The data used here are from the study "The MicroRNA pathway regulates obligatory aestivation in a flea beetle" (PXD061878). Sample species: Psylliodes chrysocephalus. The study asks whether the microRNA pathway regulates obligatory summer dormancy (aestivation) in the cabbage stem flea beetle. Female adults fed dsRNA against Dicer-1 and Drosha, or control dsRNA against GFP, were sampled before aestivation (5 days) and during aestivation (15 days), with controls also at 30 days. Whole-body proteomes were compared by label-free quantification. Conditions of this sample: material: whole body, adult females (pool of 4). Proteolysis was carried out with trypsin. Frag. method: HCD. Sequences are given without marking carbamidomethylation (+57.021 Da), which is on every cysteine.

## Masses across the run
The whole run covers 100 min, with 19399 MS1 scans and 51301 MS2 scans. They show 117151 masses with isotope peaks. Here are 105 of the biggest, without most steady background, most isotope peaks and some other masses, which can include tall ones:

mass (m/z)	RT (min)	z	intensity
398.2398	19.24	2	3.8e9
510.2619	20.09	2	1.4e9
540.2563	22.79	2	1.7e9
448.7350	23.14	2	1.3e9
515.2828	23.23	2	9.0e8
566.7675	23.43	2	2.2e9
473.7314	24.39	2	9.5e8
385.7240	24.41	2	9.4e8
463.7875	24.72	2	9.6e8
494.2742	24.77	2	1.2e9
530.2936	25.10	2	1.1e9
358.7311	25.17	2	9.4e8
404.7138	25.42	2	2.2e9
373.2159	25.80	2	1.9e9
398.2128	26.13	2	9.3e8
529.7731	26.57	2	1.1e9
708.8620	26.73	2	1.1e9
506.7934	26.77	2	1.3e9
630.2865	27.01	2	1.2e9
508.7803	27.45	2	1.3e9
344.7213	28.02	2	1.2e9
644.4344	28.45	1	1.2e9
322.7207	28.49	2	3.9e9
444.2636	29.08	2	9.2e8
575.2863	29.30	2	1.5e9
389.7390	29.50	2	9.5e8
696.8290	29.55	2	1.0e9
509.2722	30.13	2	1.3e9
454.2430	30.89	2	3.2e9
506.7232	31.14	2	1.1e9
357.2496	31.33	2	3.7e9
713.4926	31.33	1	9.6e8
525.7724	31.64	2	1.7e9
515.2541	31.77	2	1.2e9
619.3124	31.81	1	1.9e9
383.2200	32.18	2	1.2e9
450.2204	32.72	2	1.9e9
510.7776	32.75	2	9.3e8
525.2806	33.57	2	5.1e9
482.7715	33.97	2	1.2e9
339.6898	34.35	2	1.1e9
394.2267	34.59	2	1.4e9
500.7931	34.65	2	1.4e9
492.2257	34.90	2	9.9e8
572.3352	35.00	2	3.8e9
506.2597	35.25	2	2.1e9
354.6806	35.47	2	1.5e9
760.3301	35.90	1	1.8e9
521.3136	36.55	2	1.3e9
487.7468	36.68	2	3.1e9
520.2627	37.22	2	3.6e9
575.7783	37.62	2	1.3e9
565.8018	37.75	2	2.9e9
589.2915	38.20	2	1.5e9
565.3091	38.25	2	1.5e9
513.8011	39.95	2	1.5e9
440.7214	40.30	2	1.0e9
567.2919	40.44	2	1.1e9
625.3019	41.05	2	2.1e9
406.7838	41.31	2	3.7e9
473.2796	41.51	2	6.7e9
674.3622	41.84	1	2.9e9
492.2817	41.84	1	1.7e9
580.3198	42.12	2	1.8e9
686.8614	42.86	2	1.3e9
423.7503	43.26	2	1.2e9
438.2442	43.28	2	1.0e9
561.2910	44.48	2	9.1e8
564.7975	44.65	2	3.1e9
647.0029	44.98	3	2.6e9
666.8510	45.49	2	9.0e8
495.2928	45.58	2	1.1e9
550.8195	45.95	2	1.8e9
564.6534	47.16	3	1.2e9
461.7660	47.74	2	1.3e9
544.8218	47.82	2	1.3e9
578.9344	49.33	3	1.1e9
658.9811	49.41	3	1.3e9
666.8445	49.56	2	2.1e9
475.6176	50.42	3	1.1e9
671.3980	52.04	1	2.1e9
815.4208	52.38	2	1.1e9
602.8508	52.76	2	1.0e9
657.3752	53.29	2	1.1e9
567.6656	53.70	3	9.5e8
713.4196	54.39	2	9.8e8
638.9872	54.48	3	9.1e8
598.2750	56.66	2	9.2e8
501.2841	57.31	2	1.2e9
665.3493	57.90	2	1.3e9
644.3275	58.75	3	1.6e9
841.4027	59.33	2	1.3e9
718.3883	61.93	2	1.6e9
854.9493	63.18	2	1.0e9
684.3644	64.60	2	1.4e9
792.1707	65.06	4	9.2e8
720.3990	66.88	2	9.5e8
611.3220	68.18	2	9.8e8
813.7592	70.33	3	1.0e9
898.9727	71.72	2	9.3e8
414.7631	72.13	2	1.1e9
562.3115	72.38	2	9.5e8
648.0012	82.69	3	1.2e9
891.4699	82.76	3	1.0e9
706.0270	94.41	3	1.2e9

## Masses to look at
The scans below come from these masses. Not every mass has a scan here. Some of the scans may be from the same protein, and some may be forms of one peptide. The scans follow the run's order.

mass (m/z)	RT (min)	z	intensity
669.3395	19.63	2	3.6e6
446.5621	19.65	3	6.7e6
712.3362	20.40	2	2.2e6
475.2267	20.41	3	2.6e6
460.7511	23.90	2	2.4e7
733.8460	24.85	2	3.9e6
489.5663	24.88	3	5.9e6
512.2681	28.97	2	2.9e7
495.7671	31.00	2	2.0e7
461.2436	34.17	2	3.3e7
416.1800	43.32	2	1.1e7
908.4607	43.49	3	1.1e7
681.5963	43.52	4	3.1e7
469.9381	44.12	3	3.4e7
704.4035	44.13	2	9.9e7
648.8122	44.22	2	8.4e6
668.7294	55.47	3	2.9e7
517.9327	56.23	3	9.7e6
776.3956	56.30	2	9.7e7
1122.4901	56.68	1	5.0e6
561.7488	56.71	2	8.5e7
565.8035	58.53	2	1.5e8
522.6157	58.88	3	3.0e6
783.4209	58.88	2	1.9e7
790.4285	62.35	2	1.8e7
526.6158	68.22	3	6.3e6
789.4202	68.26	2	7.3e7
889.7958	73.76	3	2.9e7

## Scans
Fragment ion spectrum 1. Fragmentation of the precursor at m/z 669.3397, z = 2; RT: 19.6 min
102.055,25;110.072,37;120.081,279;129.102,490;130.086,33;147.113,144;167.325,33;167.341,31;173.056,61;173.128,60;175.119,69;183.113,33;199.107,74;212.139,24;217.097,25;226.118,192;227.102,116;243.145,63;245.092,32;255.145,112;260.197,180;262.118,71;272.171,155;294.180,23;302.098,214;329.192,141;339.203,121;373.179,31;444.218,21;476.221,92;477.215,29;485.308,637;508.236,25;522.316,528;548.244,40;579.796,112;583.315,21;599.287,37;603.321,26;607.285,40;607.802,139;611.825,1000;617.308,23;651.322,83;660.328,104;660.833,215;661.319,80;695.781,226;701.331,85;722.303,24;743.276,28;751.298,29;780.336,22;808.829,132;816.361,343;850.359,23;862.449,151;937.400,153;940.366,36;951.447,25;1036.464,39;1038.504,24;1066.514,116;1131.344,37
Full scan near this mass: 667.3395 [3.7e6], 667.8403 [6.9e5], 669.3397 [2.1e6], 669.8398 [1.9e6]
Ranking:
- DGFRPAGDHIPR, almost certain
Source protein: Uncharacterized protein (PSYICH_LOCUS5385, A0A9P0CUI9)
Peak labels: 110.072 H immonium, 120.081 F immonium, 173.056 b2, 175.119 y1, 226.118 internal PAG, 255.145 y2-NH3, 272.171 y2, 476.221 b4, 477.215 b9^2, 522.316 y4, 583.315 y10^2, 611.825 y11^2, 660.328 p-H2O^2, 660.833 p-NH3^2, 701.331 b7, 816.361 b8, 862.449 y8, 1038.504 a10, 1066.514 b10

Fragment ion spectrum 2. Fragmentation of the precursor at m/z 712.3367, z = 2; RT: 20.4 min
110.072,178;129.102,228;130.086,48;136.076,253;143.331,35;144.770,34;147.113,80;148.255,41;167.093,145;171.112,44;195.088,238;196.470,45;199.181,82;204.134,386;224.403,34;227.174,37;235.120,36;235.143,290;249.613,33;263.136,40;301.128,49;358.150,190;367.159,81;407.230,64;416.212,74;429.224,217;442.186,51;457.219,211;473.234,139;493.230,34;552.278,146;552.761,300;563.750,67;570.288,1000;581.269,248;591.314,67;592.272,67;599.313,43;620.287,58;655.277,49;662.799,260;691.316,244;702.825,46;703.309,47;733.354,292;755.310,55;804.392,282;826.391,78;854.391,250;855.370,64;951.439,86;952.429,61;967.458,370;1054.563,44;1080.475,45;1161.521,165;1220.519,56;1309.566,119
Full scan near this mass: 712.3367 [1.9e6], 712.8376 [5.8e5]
Ranking:
- VYGHYAYPGPDGK, almost certain
Source protein: Uncharacterized protein (PSYICH_LOCUS5385, A0A9P0CUI9)
Peak labels: 110.072 H immonium, 129.102 y1-H2O, 130.086 y1-NH3, 136.076 Y immonium, 147.113 y1, 167.093 internal GH-CO, 195.088 internal GH, 204.134 y2, 235.143 a2, 263.136 b2, 301.128 internal HY, 358.150 internal YGH, 367.159 internal PGPD, 416.212 y4, 429.224 a4, 457.219 b4, 473.234 y5, 552.278 y6-H2O, 552.761 y10^2, 570.288 y6, 581.269 y11^2, 620.287 b5, 662.799 y12^2, 691.316 b6, 733.354 y7, 804.392 y8, 826.391 a7, 854.391 b7, 951.439 b8, 967.458 y9, 1161.521 y11, 1220.519 b11

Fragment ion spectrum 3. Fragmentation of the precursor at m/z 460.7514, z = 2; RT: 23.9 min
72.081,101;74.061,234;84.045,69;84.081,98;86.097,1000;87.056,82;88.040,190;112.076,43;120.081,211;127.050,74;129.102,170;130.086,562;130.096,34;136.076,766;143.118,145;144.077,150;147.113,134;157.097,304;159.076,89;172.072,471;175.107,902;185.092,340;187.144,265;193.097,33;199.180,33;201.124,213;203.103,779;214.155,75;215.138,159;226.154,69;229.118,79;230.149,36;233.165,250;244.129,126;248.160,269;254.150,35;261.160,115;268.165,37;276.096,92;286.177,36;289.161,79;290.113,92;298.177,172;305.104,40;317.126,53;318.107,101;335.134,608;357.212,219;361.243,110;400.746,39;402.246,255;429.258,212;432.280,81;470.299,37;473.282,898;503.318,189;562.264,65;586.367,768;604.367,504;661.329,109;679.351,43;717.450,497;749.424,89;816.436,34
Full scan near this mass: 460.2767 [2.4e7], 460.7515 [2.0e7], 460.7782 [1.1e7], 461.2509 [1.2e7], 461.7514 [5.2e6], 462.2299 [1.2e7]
Ranking:
- NGYIALNR, more likely than not
- NGYIAINR, less likely
The sequence fits with Ile and with Leu.
Source protein: glutathione transferase (PSYICH_LOCUS2917, A0A9P0CLF4)
Peak labels (top candidate): 86.097 L/I immonium, 87.056 a1, 136.076 Y immonium, 144.077 a2, 172.072 b2, 289.161 y2, 317.126 b3-H2O, 318.107 b3-NH3, 335.134 b3, 402.246 y3, 473.282 y4, 586.367 y5, 749.424 y6

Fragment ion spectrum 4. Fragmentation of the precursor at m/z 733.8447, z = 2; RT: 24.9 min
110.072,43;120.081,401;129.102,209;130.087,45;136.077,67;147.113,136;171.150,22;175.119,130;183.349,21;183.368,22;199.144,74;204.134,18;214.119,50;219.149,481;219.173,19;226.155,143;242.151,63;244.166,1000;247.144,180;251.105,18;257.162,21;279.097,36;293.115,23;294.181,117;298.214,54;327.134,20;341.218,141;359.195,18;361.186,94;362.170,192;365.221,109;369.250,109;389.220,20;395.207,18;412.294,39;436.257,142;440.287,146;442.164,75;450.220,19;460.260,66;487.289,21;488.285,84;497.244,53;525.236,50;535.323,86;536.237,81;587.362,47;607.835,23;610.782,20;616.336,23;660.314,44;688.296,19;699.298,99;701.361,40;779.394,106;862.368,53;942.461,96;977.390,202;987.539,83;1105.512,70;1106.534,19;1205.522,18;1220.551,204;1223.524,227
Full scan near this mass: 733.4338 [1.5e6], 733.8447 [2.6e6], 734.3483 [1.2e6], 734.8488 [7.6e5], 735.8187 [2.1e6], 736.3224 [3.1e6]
Ranking:
- FVDYYYEKDPK, almost certain
Source protein: glutathione transferase (PSYICH_LOCUS2008, A0A9P0G7A7)
Peak labels: 120.081 F immonium, 129.102 y1-H2O, 130.087 y1-NH3, 136.077 Y immonium, 147.113 y1, 219.149 a2, 226.155 y2-H2O, 244.166 y2, 247.144 b2, 251.105 internal DY-CO, 279.097 internal DY, 293.115 internal YE, 327.134 internal YY, 359.195 y3, 362.170 b3, 442.164 internal DYY, 487.289 y4, 497.244 a4, 525.236 b4, 536.237 internal YEKD, 610.782 y9^2, 616.336 y5, 660.314 y10^2, 688.296 b5, 779.394 y6, 942.461 y7, 1105.512 y8, 1205.522 b9-H2O, 1220.551 y9, 1223.524 b9

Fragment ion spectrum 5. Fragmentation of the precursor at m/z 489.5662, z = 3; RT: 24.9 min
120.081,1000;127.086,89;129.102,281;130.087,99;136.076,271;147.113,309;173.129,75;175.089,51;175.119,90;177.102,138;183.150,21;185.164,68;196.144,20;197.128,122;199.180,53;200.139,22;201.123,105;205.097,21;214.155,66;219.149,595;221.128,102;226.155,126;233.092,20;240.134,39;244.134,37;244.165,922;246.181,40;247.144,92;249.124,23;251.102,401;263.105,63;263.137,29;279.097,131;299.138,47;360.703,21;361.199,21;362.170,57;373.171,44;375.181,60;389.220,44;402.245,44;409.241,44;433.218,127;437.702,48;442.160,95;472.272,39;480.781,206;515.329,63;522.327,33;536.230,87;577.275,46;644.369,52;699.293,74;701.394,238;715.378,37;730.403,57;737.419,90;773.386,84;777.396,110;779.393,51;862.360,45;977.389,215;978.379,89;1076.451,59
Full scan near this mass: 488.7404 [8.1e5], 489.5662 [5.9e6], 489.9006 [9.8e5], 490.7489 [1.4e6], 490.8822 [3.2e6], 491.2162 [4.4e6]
Same neutral mass as scan 4, in a different charge state and at about the same time. The peaks in common include scan 4's b2, b3, y1, y2 and y6.
Ranking:
- FVDYYYEKDPK, highly likely
Source protein: glutathione transferase (PSYICH_LOCUS2008, A0A9P0G7A7)
Peak labels: 120.081 F immonium, 129.102 y1-H2O, 130.087 y1-NH3, 136.076 Y immonium, 147.113 y1, 219.149 a2, 226.155 y2-H2O, 244.165 y2, 247.144 b2, 251.102 internal DY-CO, 279.097 internal DY, 362.170 b3, 373.171 internal EKD, 442.160 internal DYY, 779.393 y6

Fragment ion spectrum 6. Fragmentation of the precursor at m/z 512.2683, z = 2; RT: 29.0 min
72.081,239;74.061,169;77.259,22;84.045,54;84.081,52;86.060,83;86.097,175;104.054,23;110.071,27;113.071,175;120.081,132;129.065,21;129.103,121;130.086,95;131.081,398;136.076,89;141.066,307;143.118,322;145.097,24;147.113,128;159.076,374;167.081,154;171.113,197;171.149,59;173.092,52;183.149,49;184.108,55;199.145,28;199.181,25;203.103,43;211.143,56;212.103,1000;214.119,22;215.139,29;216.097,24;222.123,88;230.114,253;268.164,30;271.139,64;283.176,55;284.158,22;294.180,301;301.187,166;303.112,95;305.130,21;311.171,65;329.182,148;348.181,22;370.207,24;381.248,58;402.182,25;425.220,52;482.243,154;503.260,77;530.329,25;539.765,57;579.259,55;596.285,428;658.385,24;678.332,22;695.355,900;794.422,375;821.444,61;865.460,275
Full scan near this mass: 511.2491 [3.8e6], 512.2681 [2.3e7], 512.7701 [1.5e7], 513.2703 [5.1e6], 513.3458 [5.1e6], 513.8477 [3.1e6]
Ranking:
- GTAVVNGMFK, almost certain
Source protein: thioredoxin-dependent peroxiredoxin (PSYICH_LOCUS10592, A0A9P0D3R7)
Peak labels: 72.081 V immonium, 74.061 T immonium, 84.081 K-NH3 immonium, 104.054 M immonium, 120.081 F immonium, 129.103 y1-H2O, 130.086 y1-NH3, 131.081 a2, 141.066 b2-H2O, 143.118 internal AV-CO, 145.097 internal TA-CO, 147.113 y1, 159.076 b2, 171.113 internal AV, 171.149 internal VV-CO, 173.092 internal TA, 199.145 internal VV, 212.103 b3-H2O, 214.119 internal VN, 230.114 b3, 271.139 internal VNG, 294.180 y2, 301.187 a4, 303.112 internal NGM, 311.171 b4-H2O, 329.182 b4, 348.181 y6^2, 370.207 internal VVNG, 402.182 internal VNGM, 425.220 y3, 482.243 y4, 503.260 p-H2O^2, 579.259 y5-NH3, 596.285 y5, 678.332 y6-NH3, 695.355 y6, 794.422 y7, 865.460 y8

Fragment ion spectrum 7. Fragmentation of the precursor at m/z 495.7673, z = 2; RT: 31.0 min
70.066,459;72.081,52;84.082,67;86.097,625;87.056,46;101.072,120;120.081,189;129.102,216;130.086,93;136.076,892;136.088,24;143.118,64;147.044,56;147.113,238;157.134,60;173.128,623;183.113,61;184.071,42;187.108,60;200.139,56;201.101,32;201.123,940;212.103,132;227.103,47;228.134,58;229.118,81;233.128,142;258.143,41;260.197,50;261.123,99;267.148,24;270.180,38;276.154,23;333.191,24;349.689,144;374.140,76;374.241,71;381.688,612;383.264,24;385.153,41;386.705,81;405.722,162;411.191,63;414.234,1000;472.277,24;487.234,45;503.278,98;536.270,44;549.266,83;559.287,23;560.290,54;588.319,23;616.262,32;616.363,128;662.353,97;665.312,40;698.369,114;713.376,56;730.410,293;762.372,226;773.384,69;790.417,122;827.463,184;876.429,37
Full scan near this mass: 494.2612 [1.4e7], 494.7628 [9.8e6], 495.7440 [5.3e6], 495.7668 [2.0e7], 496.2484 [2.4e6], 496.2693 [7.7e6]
Ranking:
- YPNLENLK, almost certain
Source protein: glutathione transferase (PSYICH_LOCUS2917, A0A9P0CLF4)
Peak labels: 70.066 P immonium, 84.082 K-NH3 immonium, 86.097 L/I immonium, 87.056 N immonium, 129.102 y1-H2O, 130.086 y1-NH3, 136.076 Y immonium, 147.113 y1, 200.139 internal NL-CO, 212.103 internal PN, 228.134 internal NL, 233.128 a2, 260.197 y2, 261.123 b2, 374.241 y3, 405.722 y7-NH3^2, 414.234 y7^2, 503.278 y4, 616.363 y5, 713.376 y6-NH3, 730.410 y6, 827.463 y7

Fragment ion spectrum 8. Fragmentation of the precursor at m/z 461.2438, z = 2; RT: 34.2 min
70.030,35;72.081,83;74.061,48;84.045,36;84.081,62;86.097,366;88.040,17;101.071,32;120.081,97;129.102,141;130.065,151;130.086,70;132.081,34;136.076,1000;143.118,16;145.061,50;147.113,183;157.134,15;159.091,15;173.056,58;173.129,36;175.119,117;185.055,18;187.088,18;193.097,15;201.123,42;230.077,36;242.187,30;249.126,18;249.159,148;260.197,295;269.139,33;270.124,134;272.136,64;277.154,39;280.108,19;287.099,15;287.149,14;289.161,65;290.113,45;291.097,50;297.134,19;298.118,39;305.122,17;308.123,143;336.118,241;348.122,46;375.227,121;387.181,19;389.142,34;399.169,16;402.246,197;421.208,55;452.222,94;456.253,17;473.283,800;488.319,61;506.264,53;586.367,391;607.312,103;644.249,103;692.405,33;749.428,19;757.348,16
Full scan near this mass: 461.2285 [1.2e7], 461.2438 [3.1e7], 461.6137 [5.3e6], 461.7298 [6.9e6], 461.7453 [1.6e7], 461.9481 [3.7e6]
Ranking:
- N[+0.9840]GYIALNR, more likely than not
- N[+0.9840]GYIAINR, less likely
The sequence fits with Ile and with Leu.
Source protein: glutathione transferase (PSYICH_LOCUS2917, A0A9P0CLF4)
Peak labels (top candidate): 86.097 L/I immonium, 88.040 a1, 136.076 Y immonium, 145.061 a2, 173.056 b2, 175.119 y1, 249.159 internal YI-CO, 272.136 y2-NH3, 277.154 internal YI, 289.161 y2, 308.123 a3, 336.118 b3, 402.246 y3, 456.253 y4-NH3, 473.283 y4, 586.367 y5, 749.428 y6

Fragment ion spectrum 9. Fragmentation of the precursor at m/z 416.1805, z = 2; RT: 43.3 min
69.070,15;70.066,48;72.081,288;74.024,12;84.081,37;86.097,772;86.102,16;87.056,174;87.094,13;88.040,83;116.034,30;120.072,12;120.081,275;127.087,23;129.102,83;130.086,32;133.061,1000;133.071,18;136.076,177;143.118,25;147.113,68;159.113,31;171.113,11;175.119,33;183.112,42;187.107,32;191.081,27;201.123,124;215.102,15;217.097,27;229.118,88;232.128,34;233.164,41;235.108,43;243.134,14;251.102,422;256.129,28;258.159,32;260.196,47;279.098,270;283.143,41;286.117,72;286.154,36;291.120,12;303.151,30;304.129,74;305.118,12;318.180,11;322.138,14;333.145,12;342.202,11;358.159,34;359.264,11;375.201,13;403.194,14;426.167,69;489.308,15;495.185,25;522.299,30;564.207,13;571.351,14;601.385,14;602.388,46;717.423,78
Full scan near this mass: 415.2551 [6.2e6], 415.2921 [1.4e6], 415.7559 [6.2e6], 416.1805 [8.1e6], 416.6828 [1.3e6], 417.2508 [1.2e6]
Ranking: no peptide assigned

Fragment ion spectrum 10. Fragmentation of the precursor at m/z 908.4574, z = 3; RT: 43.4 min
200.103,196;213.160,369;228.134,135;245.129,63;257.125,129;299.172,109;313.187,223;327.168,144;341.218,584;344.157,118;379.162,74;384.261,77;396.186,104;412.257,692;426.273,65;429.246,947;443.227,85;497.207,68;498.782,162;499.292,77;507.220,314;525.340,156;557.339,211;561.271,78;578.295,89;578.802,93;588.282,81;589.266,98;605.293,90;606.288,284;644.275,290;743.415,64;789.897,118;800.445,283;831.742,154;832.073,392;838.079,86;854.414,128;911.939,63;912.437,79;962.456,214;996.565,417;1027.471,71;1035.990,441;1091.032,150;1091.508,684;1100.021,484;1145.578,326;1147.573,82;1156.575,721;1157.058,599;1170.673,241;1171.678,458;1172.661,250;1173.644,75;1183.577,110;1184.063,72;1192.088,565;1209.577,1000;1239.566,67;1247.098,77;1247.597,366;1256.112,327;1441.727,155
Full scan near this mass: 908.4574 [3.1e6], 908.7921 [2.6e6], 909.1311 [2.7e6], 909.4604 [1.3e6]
Ranking:
- LVQAIQFTDEHGEVCPVGWKPGQK, almost certain
Source protein: thioredoxin-dependent peroxiredoxin (PSYICH_LOCUS10592, A0A9P0D3R7)
Peak labels: 200.103 internal QA, 213.160 b2, 228.134 internal VQ, 299.172 internal VQA, 313.187 internal QAI, 341.218 b3, 384.261 a4, 412.257 b4, 429.246 y4, 498.782 y9^2, 525.340 b5, 557.339 y5, 578.802 y10^2, 743.415 y6, 789.897 y14^2, 800.445 y7, 854.414 y15^2, 911.939 y16^2, 912.437 y16^2 iso1, 962.456 b17^2, 996.565 y9, 1027.471 y18-NH3^2, 1035.990 y18^2, 1091.508 y19-NH3^2, 1100.021 y19^2, 1145.578 b10, 1183.577 y21-NH3^2, 1192.088 y21^2, 1247.098 y22-H2O^2, 1247.597 y22-NH3^2, 1256.112 y22^2, 1441.727 y13

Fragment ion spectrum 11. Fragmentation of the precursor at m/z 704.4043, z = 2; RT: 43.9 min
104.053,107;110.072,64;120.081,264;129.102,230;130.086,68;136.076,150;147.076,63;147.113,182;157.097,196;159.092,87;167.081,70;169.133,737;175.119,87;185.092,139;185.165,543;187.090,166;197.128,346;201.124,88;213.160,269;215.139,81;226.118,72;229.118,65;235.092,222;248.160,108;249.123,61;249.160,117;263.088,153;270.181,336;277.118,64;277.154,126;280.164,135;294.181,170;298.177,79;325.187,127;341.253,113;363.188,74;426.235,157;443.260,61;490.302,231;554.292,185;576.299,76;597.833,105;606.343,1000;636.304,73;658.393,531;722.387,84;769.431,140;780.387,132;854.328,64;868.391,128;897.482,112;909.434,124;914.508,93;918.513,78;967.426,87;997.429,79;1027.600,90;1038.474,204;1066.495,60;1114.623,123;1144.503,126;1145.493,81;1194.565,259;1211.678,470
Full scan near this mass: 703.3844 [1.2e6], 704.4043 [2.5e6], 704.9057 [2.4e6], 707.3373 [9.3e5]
Ranking:
- PVPSLQQPAPVFK, almost certain
Source protein: thioredoxin-dependent peroxiredoxin (PSYICH_LOCUS10592, A0A9P0D3R7)
Peak labels: 120.081 F immonium, 129.102 y1-H2O, 130.086 y1-NH3, 147.113 y1, 157.097 internal PS-CO, 167.081 internal PS-H2O, 169.133 a2, 185.092 internal PS, 197.128 b2, 201.124 internal SL, 226.118 internal QP, 277.154 y2-NH3, 280.164 internal PSL-H2O, 294.181 b3, 298.177 internal PSL, 426.235 internal PSLQ, 490.302 y4, 554.292 internal PSLQQ, 597.833 y11-NH3^2, 606.343 y11^2, 658.393 y6, 769.431 y7-NH3, 897.482 y8-NH3, 914.508 y8, 918.513 b9, 1027.600 y9, 1114.623 b11, 1211.678 y11

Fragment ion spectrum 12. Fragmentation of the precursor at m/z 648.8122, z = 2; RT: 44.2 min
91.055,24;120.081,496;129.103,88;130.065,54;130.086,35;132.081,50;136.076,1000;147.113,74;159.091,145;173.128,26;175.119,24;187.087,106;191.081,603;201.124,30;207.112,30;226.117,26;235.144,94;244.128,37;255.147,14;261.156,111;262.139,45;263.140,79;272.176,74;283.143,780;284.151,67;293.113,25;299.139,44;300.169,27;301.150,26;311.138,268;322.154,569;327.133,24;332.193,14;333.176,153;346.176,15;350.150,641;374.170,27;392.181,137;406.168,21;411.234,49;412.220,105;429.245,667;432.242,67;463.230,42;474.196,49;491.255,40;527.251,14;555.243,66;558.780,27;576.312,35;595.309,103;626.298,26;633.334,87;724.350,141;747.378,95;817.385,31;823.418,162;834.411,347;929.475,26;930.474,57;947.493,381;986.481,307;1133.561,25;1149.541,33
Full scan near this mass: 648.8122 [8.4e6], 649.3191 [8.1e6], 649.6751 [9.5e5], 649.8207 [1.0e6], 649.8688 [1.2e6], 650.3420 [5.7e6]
Ranking:
- FYYVEYVADK, almost certain
Source protein: Uncharacterized protein (PSYICH_LOCUS5385, A0A9P0CUI9)
Peak labels: 120.081 F immonium, 129.103 y1-H2O, 130.086 y1-NH3, 136.076 Y immonium, 147.113 y1, 235.144 internal YV-CO, 244.128 y2-H2O, 262.139 y2, 263.140 internal YV, 283.143 a2, 293.113 internal EY, 299.139 internal YY-CO, 311.138 b2, 327.133 internal YY, 333.176 y3, 374.170 internal YVE-H2O, 392.181 internal YVE, 432.242 y4, 474.196 b3, 555.243 internal YYVE, 595.309 y5, 724.350 y6, 823.418 y7, 986.481 y8, 1149.541 y9
Another precursor seems to contribute: YWLSNGFPANK (2+, m/z 648.82): 261.156 y2, 332.193 y3, 350.150 b2, 429.245 y4, 463.230 b3, 576.312 y5, 633.334 y6, 747.378 y7, 834.411 y8, 947.493 y9

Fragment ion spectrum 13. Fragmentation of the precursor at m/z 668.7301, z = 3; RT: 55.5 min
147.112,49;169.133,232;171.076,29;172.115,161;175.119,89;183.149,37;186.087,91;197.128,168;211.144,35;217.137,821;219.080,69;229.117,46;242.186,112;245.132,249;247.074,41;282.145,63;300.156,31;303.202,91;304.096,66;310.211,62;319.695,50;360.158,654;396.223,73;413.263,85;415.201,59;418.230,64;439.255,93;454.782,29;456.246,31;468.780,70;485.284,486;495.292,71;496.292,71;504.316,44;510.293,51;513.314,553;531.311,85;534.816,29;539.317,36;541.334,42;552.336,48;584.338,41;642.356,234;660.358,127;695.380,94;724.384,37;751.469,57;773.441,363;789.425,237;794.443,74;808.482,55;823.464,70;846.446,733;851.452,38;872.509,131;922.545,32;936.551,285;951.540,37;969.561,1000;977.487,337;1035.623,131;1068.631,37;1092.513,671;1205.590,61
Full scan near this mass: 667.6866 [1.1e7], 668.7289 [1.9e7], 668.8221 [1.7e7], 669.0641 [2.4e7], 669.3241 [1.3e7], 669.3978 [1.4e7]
Ranking:
- IKPTTPIGQVPVLEIDGVK, almost certain
Source protein: glutathione transferase (PSYICH_LOCUS2917, A0A9P0CLF4)
Peak labels: 147.112 y1, 242.186 b2, 282.145 internal PTT-H2O, 300.156 internal PTT, 303.202 y3, 310.211 internal PVL, 319.695 b6^2, 396.223 internal PIGQ, 418.230 y4, 439.255 internal PVLE, 468.780 b9^2, 485.284 y9^2, 495.292 internal PIGQV, 510.293 internal PTTPI, 531.311 y5, 534.816 y10^2, 541.334 b5, 552.336 internal PVLEI, 660.358 y6, 751.469 b7, 773.441 y7, 808.482 b8, 872.509 y8, 936.551 b9, 951.540 y9-H2O, 969.561 y9, 1035.623 b10, 1068.631 y10

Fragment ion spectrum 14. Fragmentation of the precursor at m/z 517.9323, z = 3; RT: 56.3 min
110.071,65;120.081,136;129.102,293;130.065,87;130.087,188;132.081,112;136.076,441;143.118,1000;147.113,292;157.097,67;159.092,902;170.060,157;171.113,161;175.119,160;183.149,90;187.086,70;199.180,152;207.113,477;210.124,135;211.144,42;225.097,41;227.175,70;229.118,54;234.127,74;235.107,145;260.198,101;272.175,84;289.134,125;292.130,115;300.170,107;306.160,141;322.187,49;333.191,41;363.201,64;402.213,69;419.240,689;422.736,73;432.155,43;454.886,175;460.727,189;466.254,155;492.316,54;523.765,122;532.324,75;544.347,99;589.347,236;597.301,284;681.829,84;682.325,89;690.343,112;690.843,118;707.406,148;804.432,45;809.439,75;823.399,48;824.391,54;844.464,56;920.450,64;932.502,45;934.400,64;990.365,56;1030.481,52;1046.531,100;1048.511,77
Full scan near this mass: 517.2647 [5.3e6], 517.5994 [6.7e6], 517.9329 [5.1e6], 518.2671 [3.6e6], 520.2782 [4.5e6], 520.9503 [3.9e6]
Ranking:
- AYGVLDENTGIPFR, almost certain
Source protein: thioredoxin-dependent peroxiredoxin (PSYICH_LOCUS10592, A0A9P0D3R7)
Peak labels: 120.081 F immonium, 136.076 Y immonium, 175.119 y1, 207.113 a2, 210.124 y3^2, 235.107 b2, 292.130 b3, 322.187 y2, 402.213 y3-NH3, 419.240 y3, 532.324 y4, 589.347 y5, 804.432 y7, 1048.511 y9
Another precursor seems to contribute: GLWFDSHYGNLLK (3+, m/z 517.27): 147.113 y1, 171.113 b2, 260.198 y2, 544.347 y5, 707.406 y6, 844.464 y7, 1046.531 y9

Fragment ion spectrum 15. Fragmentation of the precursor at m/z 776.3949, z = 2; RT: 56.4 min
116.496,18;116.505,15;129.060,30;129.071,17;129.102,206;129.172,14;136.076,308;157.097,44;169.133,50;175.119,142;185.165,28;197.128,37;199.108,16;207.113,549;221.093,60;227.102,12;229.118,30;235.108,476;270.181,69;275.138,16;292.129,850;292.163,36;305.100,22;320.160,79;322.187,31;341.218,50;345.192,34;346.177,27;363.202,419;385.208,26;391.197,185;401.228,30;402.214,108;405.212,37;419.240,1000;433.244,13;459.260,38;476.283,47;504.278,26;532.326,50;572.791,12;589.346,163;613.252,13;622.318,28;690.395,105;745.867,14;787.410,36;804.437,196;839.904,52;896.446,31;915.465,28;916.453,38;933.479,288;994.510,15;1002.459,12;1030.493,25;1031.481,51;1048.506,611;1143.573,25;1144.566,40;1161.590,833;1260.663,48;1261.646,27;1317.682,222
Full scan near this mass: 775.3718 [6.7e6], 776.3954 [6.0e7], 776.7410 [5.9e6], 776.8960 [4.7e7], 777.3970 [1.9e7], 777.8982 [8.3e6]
Same neutral mass as scan 14, at another charge and at about the same time. Recurring here: that scan's b3, y1, y2, y3, y4, y5, y7 and y9.
Ranking:
- AYGVLDENTGIPFR, almost certain
Source protein: thioredoxin-dependent peroxiredoxin (PSYICH_LOCUS10592, A0A9P0D3R7)
Peak labels: 129.102 internal GV-CO, 136.076 Y immonium, 157.097 internal GV, 175.119 y1, 207.113 a2, 221.093 internal YG, 229.118 internal LD, 235.108 b2, 270.181 internal GVL, 292.129 b3, 320.160 internal YGV, 322.187 y2, 363.202 a4, 385.208 internal GVLD, 391.197 b4, 401.228 y3-H2O, 402.214 y3-NH3, 419.240 y3, 433.244 internal YGVL, 504.278 b5, 532.326 y4, 572.791 y10-NH3^2, 589.346 y5, 622.318 y11-NH3^2, 690.395 y6, 787.410 y7-NH3, 804.437 y7, 915.465 y8-H2O, 916.453 y8-NH3, 933.479 y8, 1002.459 b10-H2O, 1030.493 y9-H2O, 1031.481 y9-NH3, 1048.506 y9, 1143.573 y10-H2O, 1144.566 y10-NH3, 1161.590 y10, 1260.663 y11, 1317.682 y12

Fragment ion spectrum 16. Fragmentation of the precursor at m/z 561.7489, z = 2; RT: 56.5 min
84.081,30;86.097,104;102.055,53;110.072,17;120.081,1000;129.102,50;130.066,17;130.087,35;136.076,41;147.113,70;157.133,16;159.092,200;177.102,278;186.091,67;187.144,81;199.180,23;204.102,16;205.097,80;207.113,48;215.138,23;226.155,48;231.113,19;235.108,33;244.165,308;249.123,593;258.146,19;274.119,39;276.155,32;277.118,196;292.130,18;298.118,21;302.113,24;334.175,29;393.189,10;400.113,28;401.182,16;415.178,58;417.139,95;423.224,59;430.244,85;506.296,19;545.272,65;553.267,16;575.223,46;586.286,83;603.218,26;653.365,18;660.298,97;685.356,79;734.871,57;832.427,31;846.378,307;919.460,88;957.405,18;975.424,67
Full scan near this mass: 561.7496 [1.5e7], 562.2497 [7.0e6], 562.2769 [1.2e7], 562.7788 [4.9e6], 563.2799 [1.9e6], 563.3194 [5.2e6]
Ranking:
- FEWDDWPK, almost certain
Source protein: glutathione transferase (PSYICH_LOCUS2917, A0A9P0CLF4)
Peak labels: 84.081 K-NH3 immonium, 102.055 E immonium, 120.081 F immonium, 129.102 y1-H2O, 130.087 y1-NH3, 147.113 y1, 159.092 W immonium, 226.155 y2-H2O, 244.165 y2, 249.123 a2, 274.119 internal WD-CO, 277.118 b2, 302.113 internal WD, 415.178 y6-NH3^2, 417.139 internal WDD, 430.244 y3, 545.272 y4, 603.218 internal WDDW, 660.298 y5, 846.378 y6, 957.405 y7-H2O, 975.424 y7

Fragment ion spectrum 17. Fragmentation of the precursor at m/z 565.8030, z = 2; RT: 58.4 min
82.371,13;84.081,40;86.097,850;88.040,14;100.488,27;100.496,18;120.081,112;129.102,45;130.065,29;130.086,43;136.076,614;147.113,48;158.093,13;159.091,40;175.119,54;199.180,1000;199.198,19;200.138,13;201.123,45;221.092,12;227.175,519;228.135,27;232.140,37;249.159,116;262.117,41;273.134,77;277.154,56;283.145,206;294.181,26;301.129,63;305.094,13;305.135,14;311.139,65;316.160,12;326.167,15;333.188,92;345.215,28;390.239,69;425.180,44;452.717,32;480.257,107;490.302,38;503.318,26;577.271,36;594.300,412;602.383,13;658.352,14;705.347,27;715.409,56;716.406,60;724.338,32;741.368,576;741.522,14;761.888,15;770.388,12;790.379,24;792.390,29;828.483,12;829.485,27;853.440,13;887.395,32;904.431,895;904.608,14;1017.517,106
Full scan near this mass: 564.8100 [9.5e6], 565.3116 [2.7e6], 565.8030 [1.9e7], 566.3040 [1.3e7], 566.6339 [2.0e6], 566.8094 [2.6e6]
Ranking:
- LLYFNFTGR, more likely than not
- LIYFNFTGR, less likely
The sequence fits with Ile and with Leu.
Source protein: glutathione transferase (PSYICH_LOCUS2917, A0A9P0CLF4)
Peak labels (top candidate): 86.097 L/I immonium, 120.081 F immonium, 136.076 Y immonium, 158.093 y1-NH3, 175.119 y1, 199.180 a2, 227.175 b2, 232.140 y2, 249.159 internal LY-CO, 262.117 internal FN, 277.154 internal LY, 283.145 internal YF-CO, 311.139 internal YF, 316.160 y3-NH3, 333.188 y3, 390.239 b3, 425.180 internal YFN, 452.717 y7^2, 480.257 y4, 577.271 y5-NH3, 594.300 y5, 724.338 y6-NH3, 741.368 y6, 904.431 y7, 1017.517 y8

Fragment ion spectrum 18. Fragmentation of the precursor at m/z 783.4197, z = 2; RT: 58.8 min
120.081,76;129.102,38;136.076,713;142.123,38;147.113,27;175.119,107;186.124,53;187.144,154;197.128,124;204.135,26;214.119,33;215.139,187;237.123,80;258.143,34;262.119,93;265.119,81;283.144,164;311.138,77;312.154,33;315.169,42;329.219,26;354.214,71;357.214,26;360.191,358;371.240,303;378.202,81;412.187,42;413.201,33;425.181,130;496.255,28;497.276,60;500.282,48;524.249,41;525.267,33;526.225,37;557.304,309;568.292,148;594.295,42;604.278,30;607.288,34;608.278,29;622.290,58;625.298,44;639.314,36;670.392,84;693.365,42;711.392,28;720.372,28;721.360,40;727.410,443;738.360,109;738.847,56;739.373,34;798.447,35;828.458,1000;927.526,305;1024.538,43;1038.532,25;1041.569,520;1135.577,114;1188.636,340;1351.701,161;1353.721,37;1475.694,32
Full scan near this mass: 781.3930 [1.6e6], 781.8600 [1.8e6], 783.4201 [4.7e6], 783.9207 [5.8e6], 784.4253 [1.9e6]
Ranking:
- LTYFNVTGLGEPVR, almost certain
Source protein: glutathione transferase (PSYICH_LOCUS2008, A0A9P0G7A7)
Peak labels: 120.081 F immonium, 136.076 Y immonium, 175.119 y1, 186.124 internal NV-CO, 187.144 a2, 197.128 b2-H2O, 214.119 internal NV, 215.139 b2, 237.123 internal TY-CO, 258.143 internal VTG, 262.119 internal FN, 265.119 internal TY, 283.144 internal YF-CO, 311.138 internal YF, 315.169 internal NVT, 354.214 y3-NH3, 360.191 b3-H2O, 371.240 y3, 378.202 b3, 412.187 internal TYF, 425.181 internal YFN, 497.276 a4, 500.282 y4, 524.249 internal YFNV, 525.267 b4, 557.304 y5, 622.290 b5-NH3, 639.314 b5, 670.392 y6, 720.372 b6-H2O, 721.360 b6-NH3, 727.410 y7, 828.458 y8, 927.526 y9, 1024.538 y10-NH3, 1041.569 y10, 1188.636 y11, 1351.701 y12

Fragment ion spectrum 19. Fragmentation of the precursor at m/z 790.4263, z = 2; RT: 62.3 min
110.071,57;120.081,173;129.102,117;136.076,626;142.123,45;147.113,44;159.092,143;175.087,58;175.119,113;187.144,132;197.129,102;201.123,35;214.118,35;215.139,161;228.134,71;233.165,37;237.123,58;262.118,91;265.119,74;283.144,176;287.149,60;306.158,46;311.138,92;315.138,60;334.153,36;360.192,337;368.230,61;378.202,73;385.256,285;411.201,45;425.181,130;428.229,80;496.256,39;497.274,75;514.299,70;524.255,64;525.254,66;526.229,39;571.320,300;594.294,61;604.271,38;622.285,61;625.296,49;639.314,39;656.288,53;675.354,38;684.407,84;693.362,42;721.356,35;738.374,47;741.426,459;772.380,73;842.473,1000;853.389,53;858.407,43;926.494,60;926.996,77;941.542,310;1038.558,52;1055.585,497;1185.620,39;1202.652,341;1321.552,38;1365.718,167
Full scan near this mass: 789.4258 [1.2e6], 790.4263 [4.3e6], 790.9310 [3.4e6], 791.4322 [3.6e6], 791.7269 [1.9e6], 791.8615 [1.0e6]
Ranking:
- LTYFNVTGLGEPVR[+14.0157], less likely
- LTYFNVTGLGE[+14.0157]PVR, less likely
These differ only in where the modification sits.
Source protein: glutathione transferase (PSYICH_LOCUS2008, A0A9P0G7A7), if the peptide is right
Peak labels (top candidate): 120.081 F immonium, 136.076 Y immonium, 187.144 a2, 197.129 b2-H2O, 201.123 internal VT, 214.118 internal NV, 215.139 b2, 228.134 internal GLG, 237.123 internal TY-CO, 262.118 internal FN, 265.119 internal TY, 283.144 internal YF-CO, 311.138 internal YF, 360.192 b3-H2O, 368.230 y3-NH3, 378.202 b3, 385.256 y3, 425.181 internal YFN, 497.274 y4-NH3, 514.299 y4, 526.229 internal TYFN, 571.320 y5, 622.285 b5-NH3, 639.314 b5, 684.407 y6, 721.356 b6-NH3, 741.426 y7, 842.473 y8, 941.542 y9, 1038.558 y10-NH3, 1055.585 y10, 1185.620 y11-NH3, 1202.652 y11, 1365.718 y12

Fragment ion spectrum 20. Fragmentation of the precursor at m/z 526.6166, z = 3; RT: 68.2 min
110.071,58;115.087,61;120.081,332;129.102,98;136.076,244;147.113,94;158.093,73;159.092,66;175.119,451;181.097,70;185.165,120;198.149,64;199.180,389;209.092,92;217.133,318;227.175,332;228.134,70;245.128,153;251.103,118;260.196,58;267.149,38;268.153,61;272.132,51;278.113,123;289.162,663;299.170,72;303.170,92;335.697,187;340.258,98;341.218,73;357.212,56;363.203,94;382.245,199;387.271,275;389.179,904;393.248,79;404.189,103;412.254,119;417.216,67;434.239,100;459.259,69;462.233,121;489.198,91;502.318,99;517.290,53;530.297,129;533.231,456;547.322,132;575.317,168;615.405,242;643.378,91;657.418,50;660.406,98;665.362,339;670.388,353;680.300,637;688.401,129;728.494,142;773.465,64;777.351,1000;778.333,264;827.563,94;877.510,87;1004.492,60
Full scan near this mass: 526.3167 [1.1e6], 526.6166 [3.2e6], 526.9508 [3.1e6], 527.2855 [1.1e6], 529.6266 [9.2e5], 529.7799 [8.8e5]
Ranking:
- LLLAYGGIPFEDNR, almost certain
Source protein: glutathione transferase (PSYICH_LOCUS2917, A0A9P0CLF4)
Peak labels: 120.081 F immonium, 136.076 Y immonium, 158.093 y1-NH3, 175.119 y1, 199.180 a2, 217.133 internal PF-CO, 227.175 b2, 228.134 internal GGI, 245.128 internal PF, 272.132 y2-NH3, 278.113 internal YGG, 289.162 y2, 340.258 b3, 389.179 y6^2, 404.189 y3, 489.198 internal PFED, 533.231 y4, 660.406 a7, 670.388 b7-H2O, 680.300 y5, 688.401 b7, 777.351 y6

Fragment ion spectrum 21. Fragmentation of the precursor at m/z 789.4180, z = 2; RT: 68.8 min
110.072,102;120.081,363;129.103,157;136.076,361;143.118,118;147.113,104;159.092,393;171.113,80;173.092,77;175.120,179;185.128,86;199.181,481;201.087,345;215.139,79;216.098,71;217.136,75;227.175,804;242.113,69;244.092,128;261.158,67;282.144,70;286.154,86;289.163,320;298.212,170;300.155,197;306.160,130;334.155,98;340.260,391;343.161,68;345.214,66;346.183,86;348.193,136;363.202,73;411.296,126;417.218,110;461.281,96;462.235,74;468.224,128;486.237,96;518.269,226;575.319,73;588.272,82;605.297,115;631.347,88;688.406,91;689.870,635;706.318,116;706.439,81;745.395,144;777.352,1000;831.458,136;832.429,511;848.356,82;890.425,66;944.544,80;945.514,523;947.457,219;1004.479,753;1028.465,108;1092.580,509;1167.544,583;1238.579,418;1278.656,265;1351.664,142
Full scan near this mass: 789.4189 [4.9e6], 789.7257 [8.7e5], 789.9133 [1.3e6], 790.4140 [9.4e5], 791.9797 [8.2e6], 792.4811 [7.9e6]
The same neutral mass as scan 20, in a different charge state. Recurring here: scan 20's b2, b3, b7, y1, y2 and y6.
Ranking:
- LLLAYGGIPFEDNR, almost certain
Source protein: glutathione transferase (PSYICH_LOCUS2917, A0A9P0CLF4)
Peak labels: 120.081 F immonium, 136.076 Y immonium, 143.118 internal GI-CO, 171.113 internal GI, 175.120 y1, 185.128 internal LA, 199.181 a2, 227.175 b2, 289.163 y2, 298.212 internal LLA, 340.260 b3, 348.193 internal LAY, 411.296 b4, 688.406 b7, 777.352 y6, 947.457 y8, 1004.479 y9, 1167.544 y10, 1238.579 y11, 1351.664 y12

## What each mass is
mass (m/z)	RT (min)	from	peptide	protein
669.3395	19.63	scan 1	DGFRPAGDHIPR	Uncharacterized protein (A0A9P0CUI9)
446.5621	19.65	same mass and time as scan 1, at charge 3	DGFRPAGDHIPR	Uncharacterized protein (A0A9P0CUI9)
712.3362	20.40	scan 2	VYGHYAYPGPDGK	Uncharacterized protein (A0A9P0CUI9)
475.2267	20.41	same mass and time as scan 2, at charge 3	VYGHYAYPGPDGK	Uncharacterized protein (A0A9P0CUI9)
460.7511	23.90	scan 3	NGYIALNR (I or L uncertain)	glutathione transferase (A0A9P0CLF4)
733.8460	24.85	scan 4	FVDYYYEKDPK	glutathione transferase (A0A9P0G7A7)
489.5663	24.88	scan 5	FVDYYYEKDPK	glutathione transferase (A0A9P0G7A7)
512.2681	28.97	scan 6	GTAVVNGMFK	thioredoxin-dependent peroxiredoxin (A0A9P0D3R7)
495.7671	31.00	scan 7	YPNLENLK	glutathione transferase (A0A9P0CLF4)
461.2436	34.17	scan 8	N[+0.9840]GYIALNR (I or L uncertain)	glutathione transferase (A0A9P0CLF4)
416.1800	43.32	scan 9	unassigned	-
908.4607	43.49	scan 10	LVQAIQFTDEHGEVCPVGWKPGQK	thioredoxin-dependent peroxiredoxin (A0A9P0D3R7)
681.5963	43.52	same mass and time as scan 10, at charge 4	LVQAIQFTDEHGEVCPVGWKPGQK	thioredoxin-dependent peroxiredoxin (A0A9P0D3R7)
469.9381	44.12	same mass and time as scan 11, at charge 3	PVPSLQQPAPVFK	thioredoxin-dependent peroxiredoxin (A0A9P0D3R7)
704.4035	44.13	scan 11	PVPSLQQPAPVFK	thioredoxin-dependent peroxiredoxin (A0A9P0D3R7)
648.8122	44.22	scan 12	FYYVEYVADK	Uncharacterized protein (A0A9P0CUI9)
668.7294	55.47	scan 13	IKPTTPIGQVPVLEIDGVK	glutathione transferase (A0A9P0CLF4)
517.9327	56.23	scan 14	AYGVLDENTGIPFR	thioredoxin-dependent peroxiredoxin (A0A9P0D3R7)
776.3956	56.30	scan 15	AYGVLDENTGIPFR	thioredoxin-dependent peroxiredoxin (A0A9P0D3R7)
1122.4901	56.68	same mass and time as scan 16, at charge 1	FEWDDWPK	glutathione transferase (A0A9P0CLF4)
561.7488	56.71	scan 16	FEWDDWPK	glutathione transferase (A0A9P0CLF4)
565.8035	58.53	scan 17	LLYFNFTGR (I or L uncertain)	glutathione transferase (A0A9P0CLF4)
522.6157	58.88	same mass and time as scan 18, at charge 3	LTYFNVTGLGEPVR	glutathione transferase (A0A9P0G7A7)
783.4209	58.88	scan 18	LTYFNVTGLGEPVR	glutathione transferase (A0A9P0G7A7)
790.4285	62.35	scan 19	LTYFNVTGLGEPVR[+14.0157] (only a guess)	glutathione transferase (A0A9P0G7A7), if the peptide is right
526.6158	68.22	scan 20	LLLAYGGIPFEDNR	glutathione transferase (A0A9P0CLF4)
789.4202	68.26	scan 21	LLLAYGGIPFEDNR	glutathione transferase (A0A9P0CLF4)
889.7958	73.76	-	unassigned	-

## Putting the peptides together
- Scans 1, 2 and 12: 3 peptides of Uncharacterized protein (PSYICH_LOCUS5385, A0A9P0CUI9). These scans cover residues 120-154 of its 180 residues.
- Scans 3, 7, 8, 13, 16, 17, 20 and 21: 6 peptides of glutathione transferase (PSYICH_LOCUS2917, A0A9P0CLF4). These scans cover residues 7-15, 21-61, 140-147 and 175-182 of its 213 residues.
- Scans 4, 5 and 18: 2 peptides of glutathione transferase (PSYICH_LOCUS2008, A0A9P0G7A7). These scans cover residues 7-20 and 106-116 of its 207 residues. Scan 19 may belong here too.
- Scans 6, 10, 11, 14 and 15: 4 peptides of thioredoxin-dependent peroxiredoxin (PSYICH_LOCUS10592, A0A9P0D3R7). These scans cover residues 2-24, 112-125 and 156-179 of its 196 residues.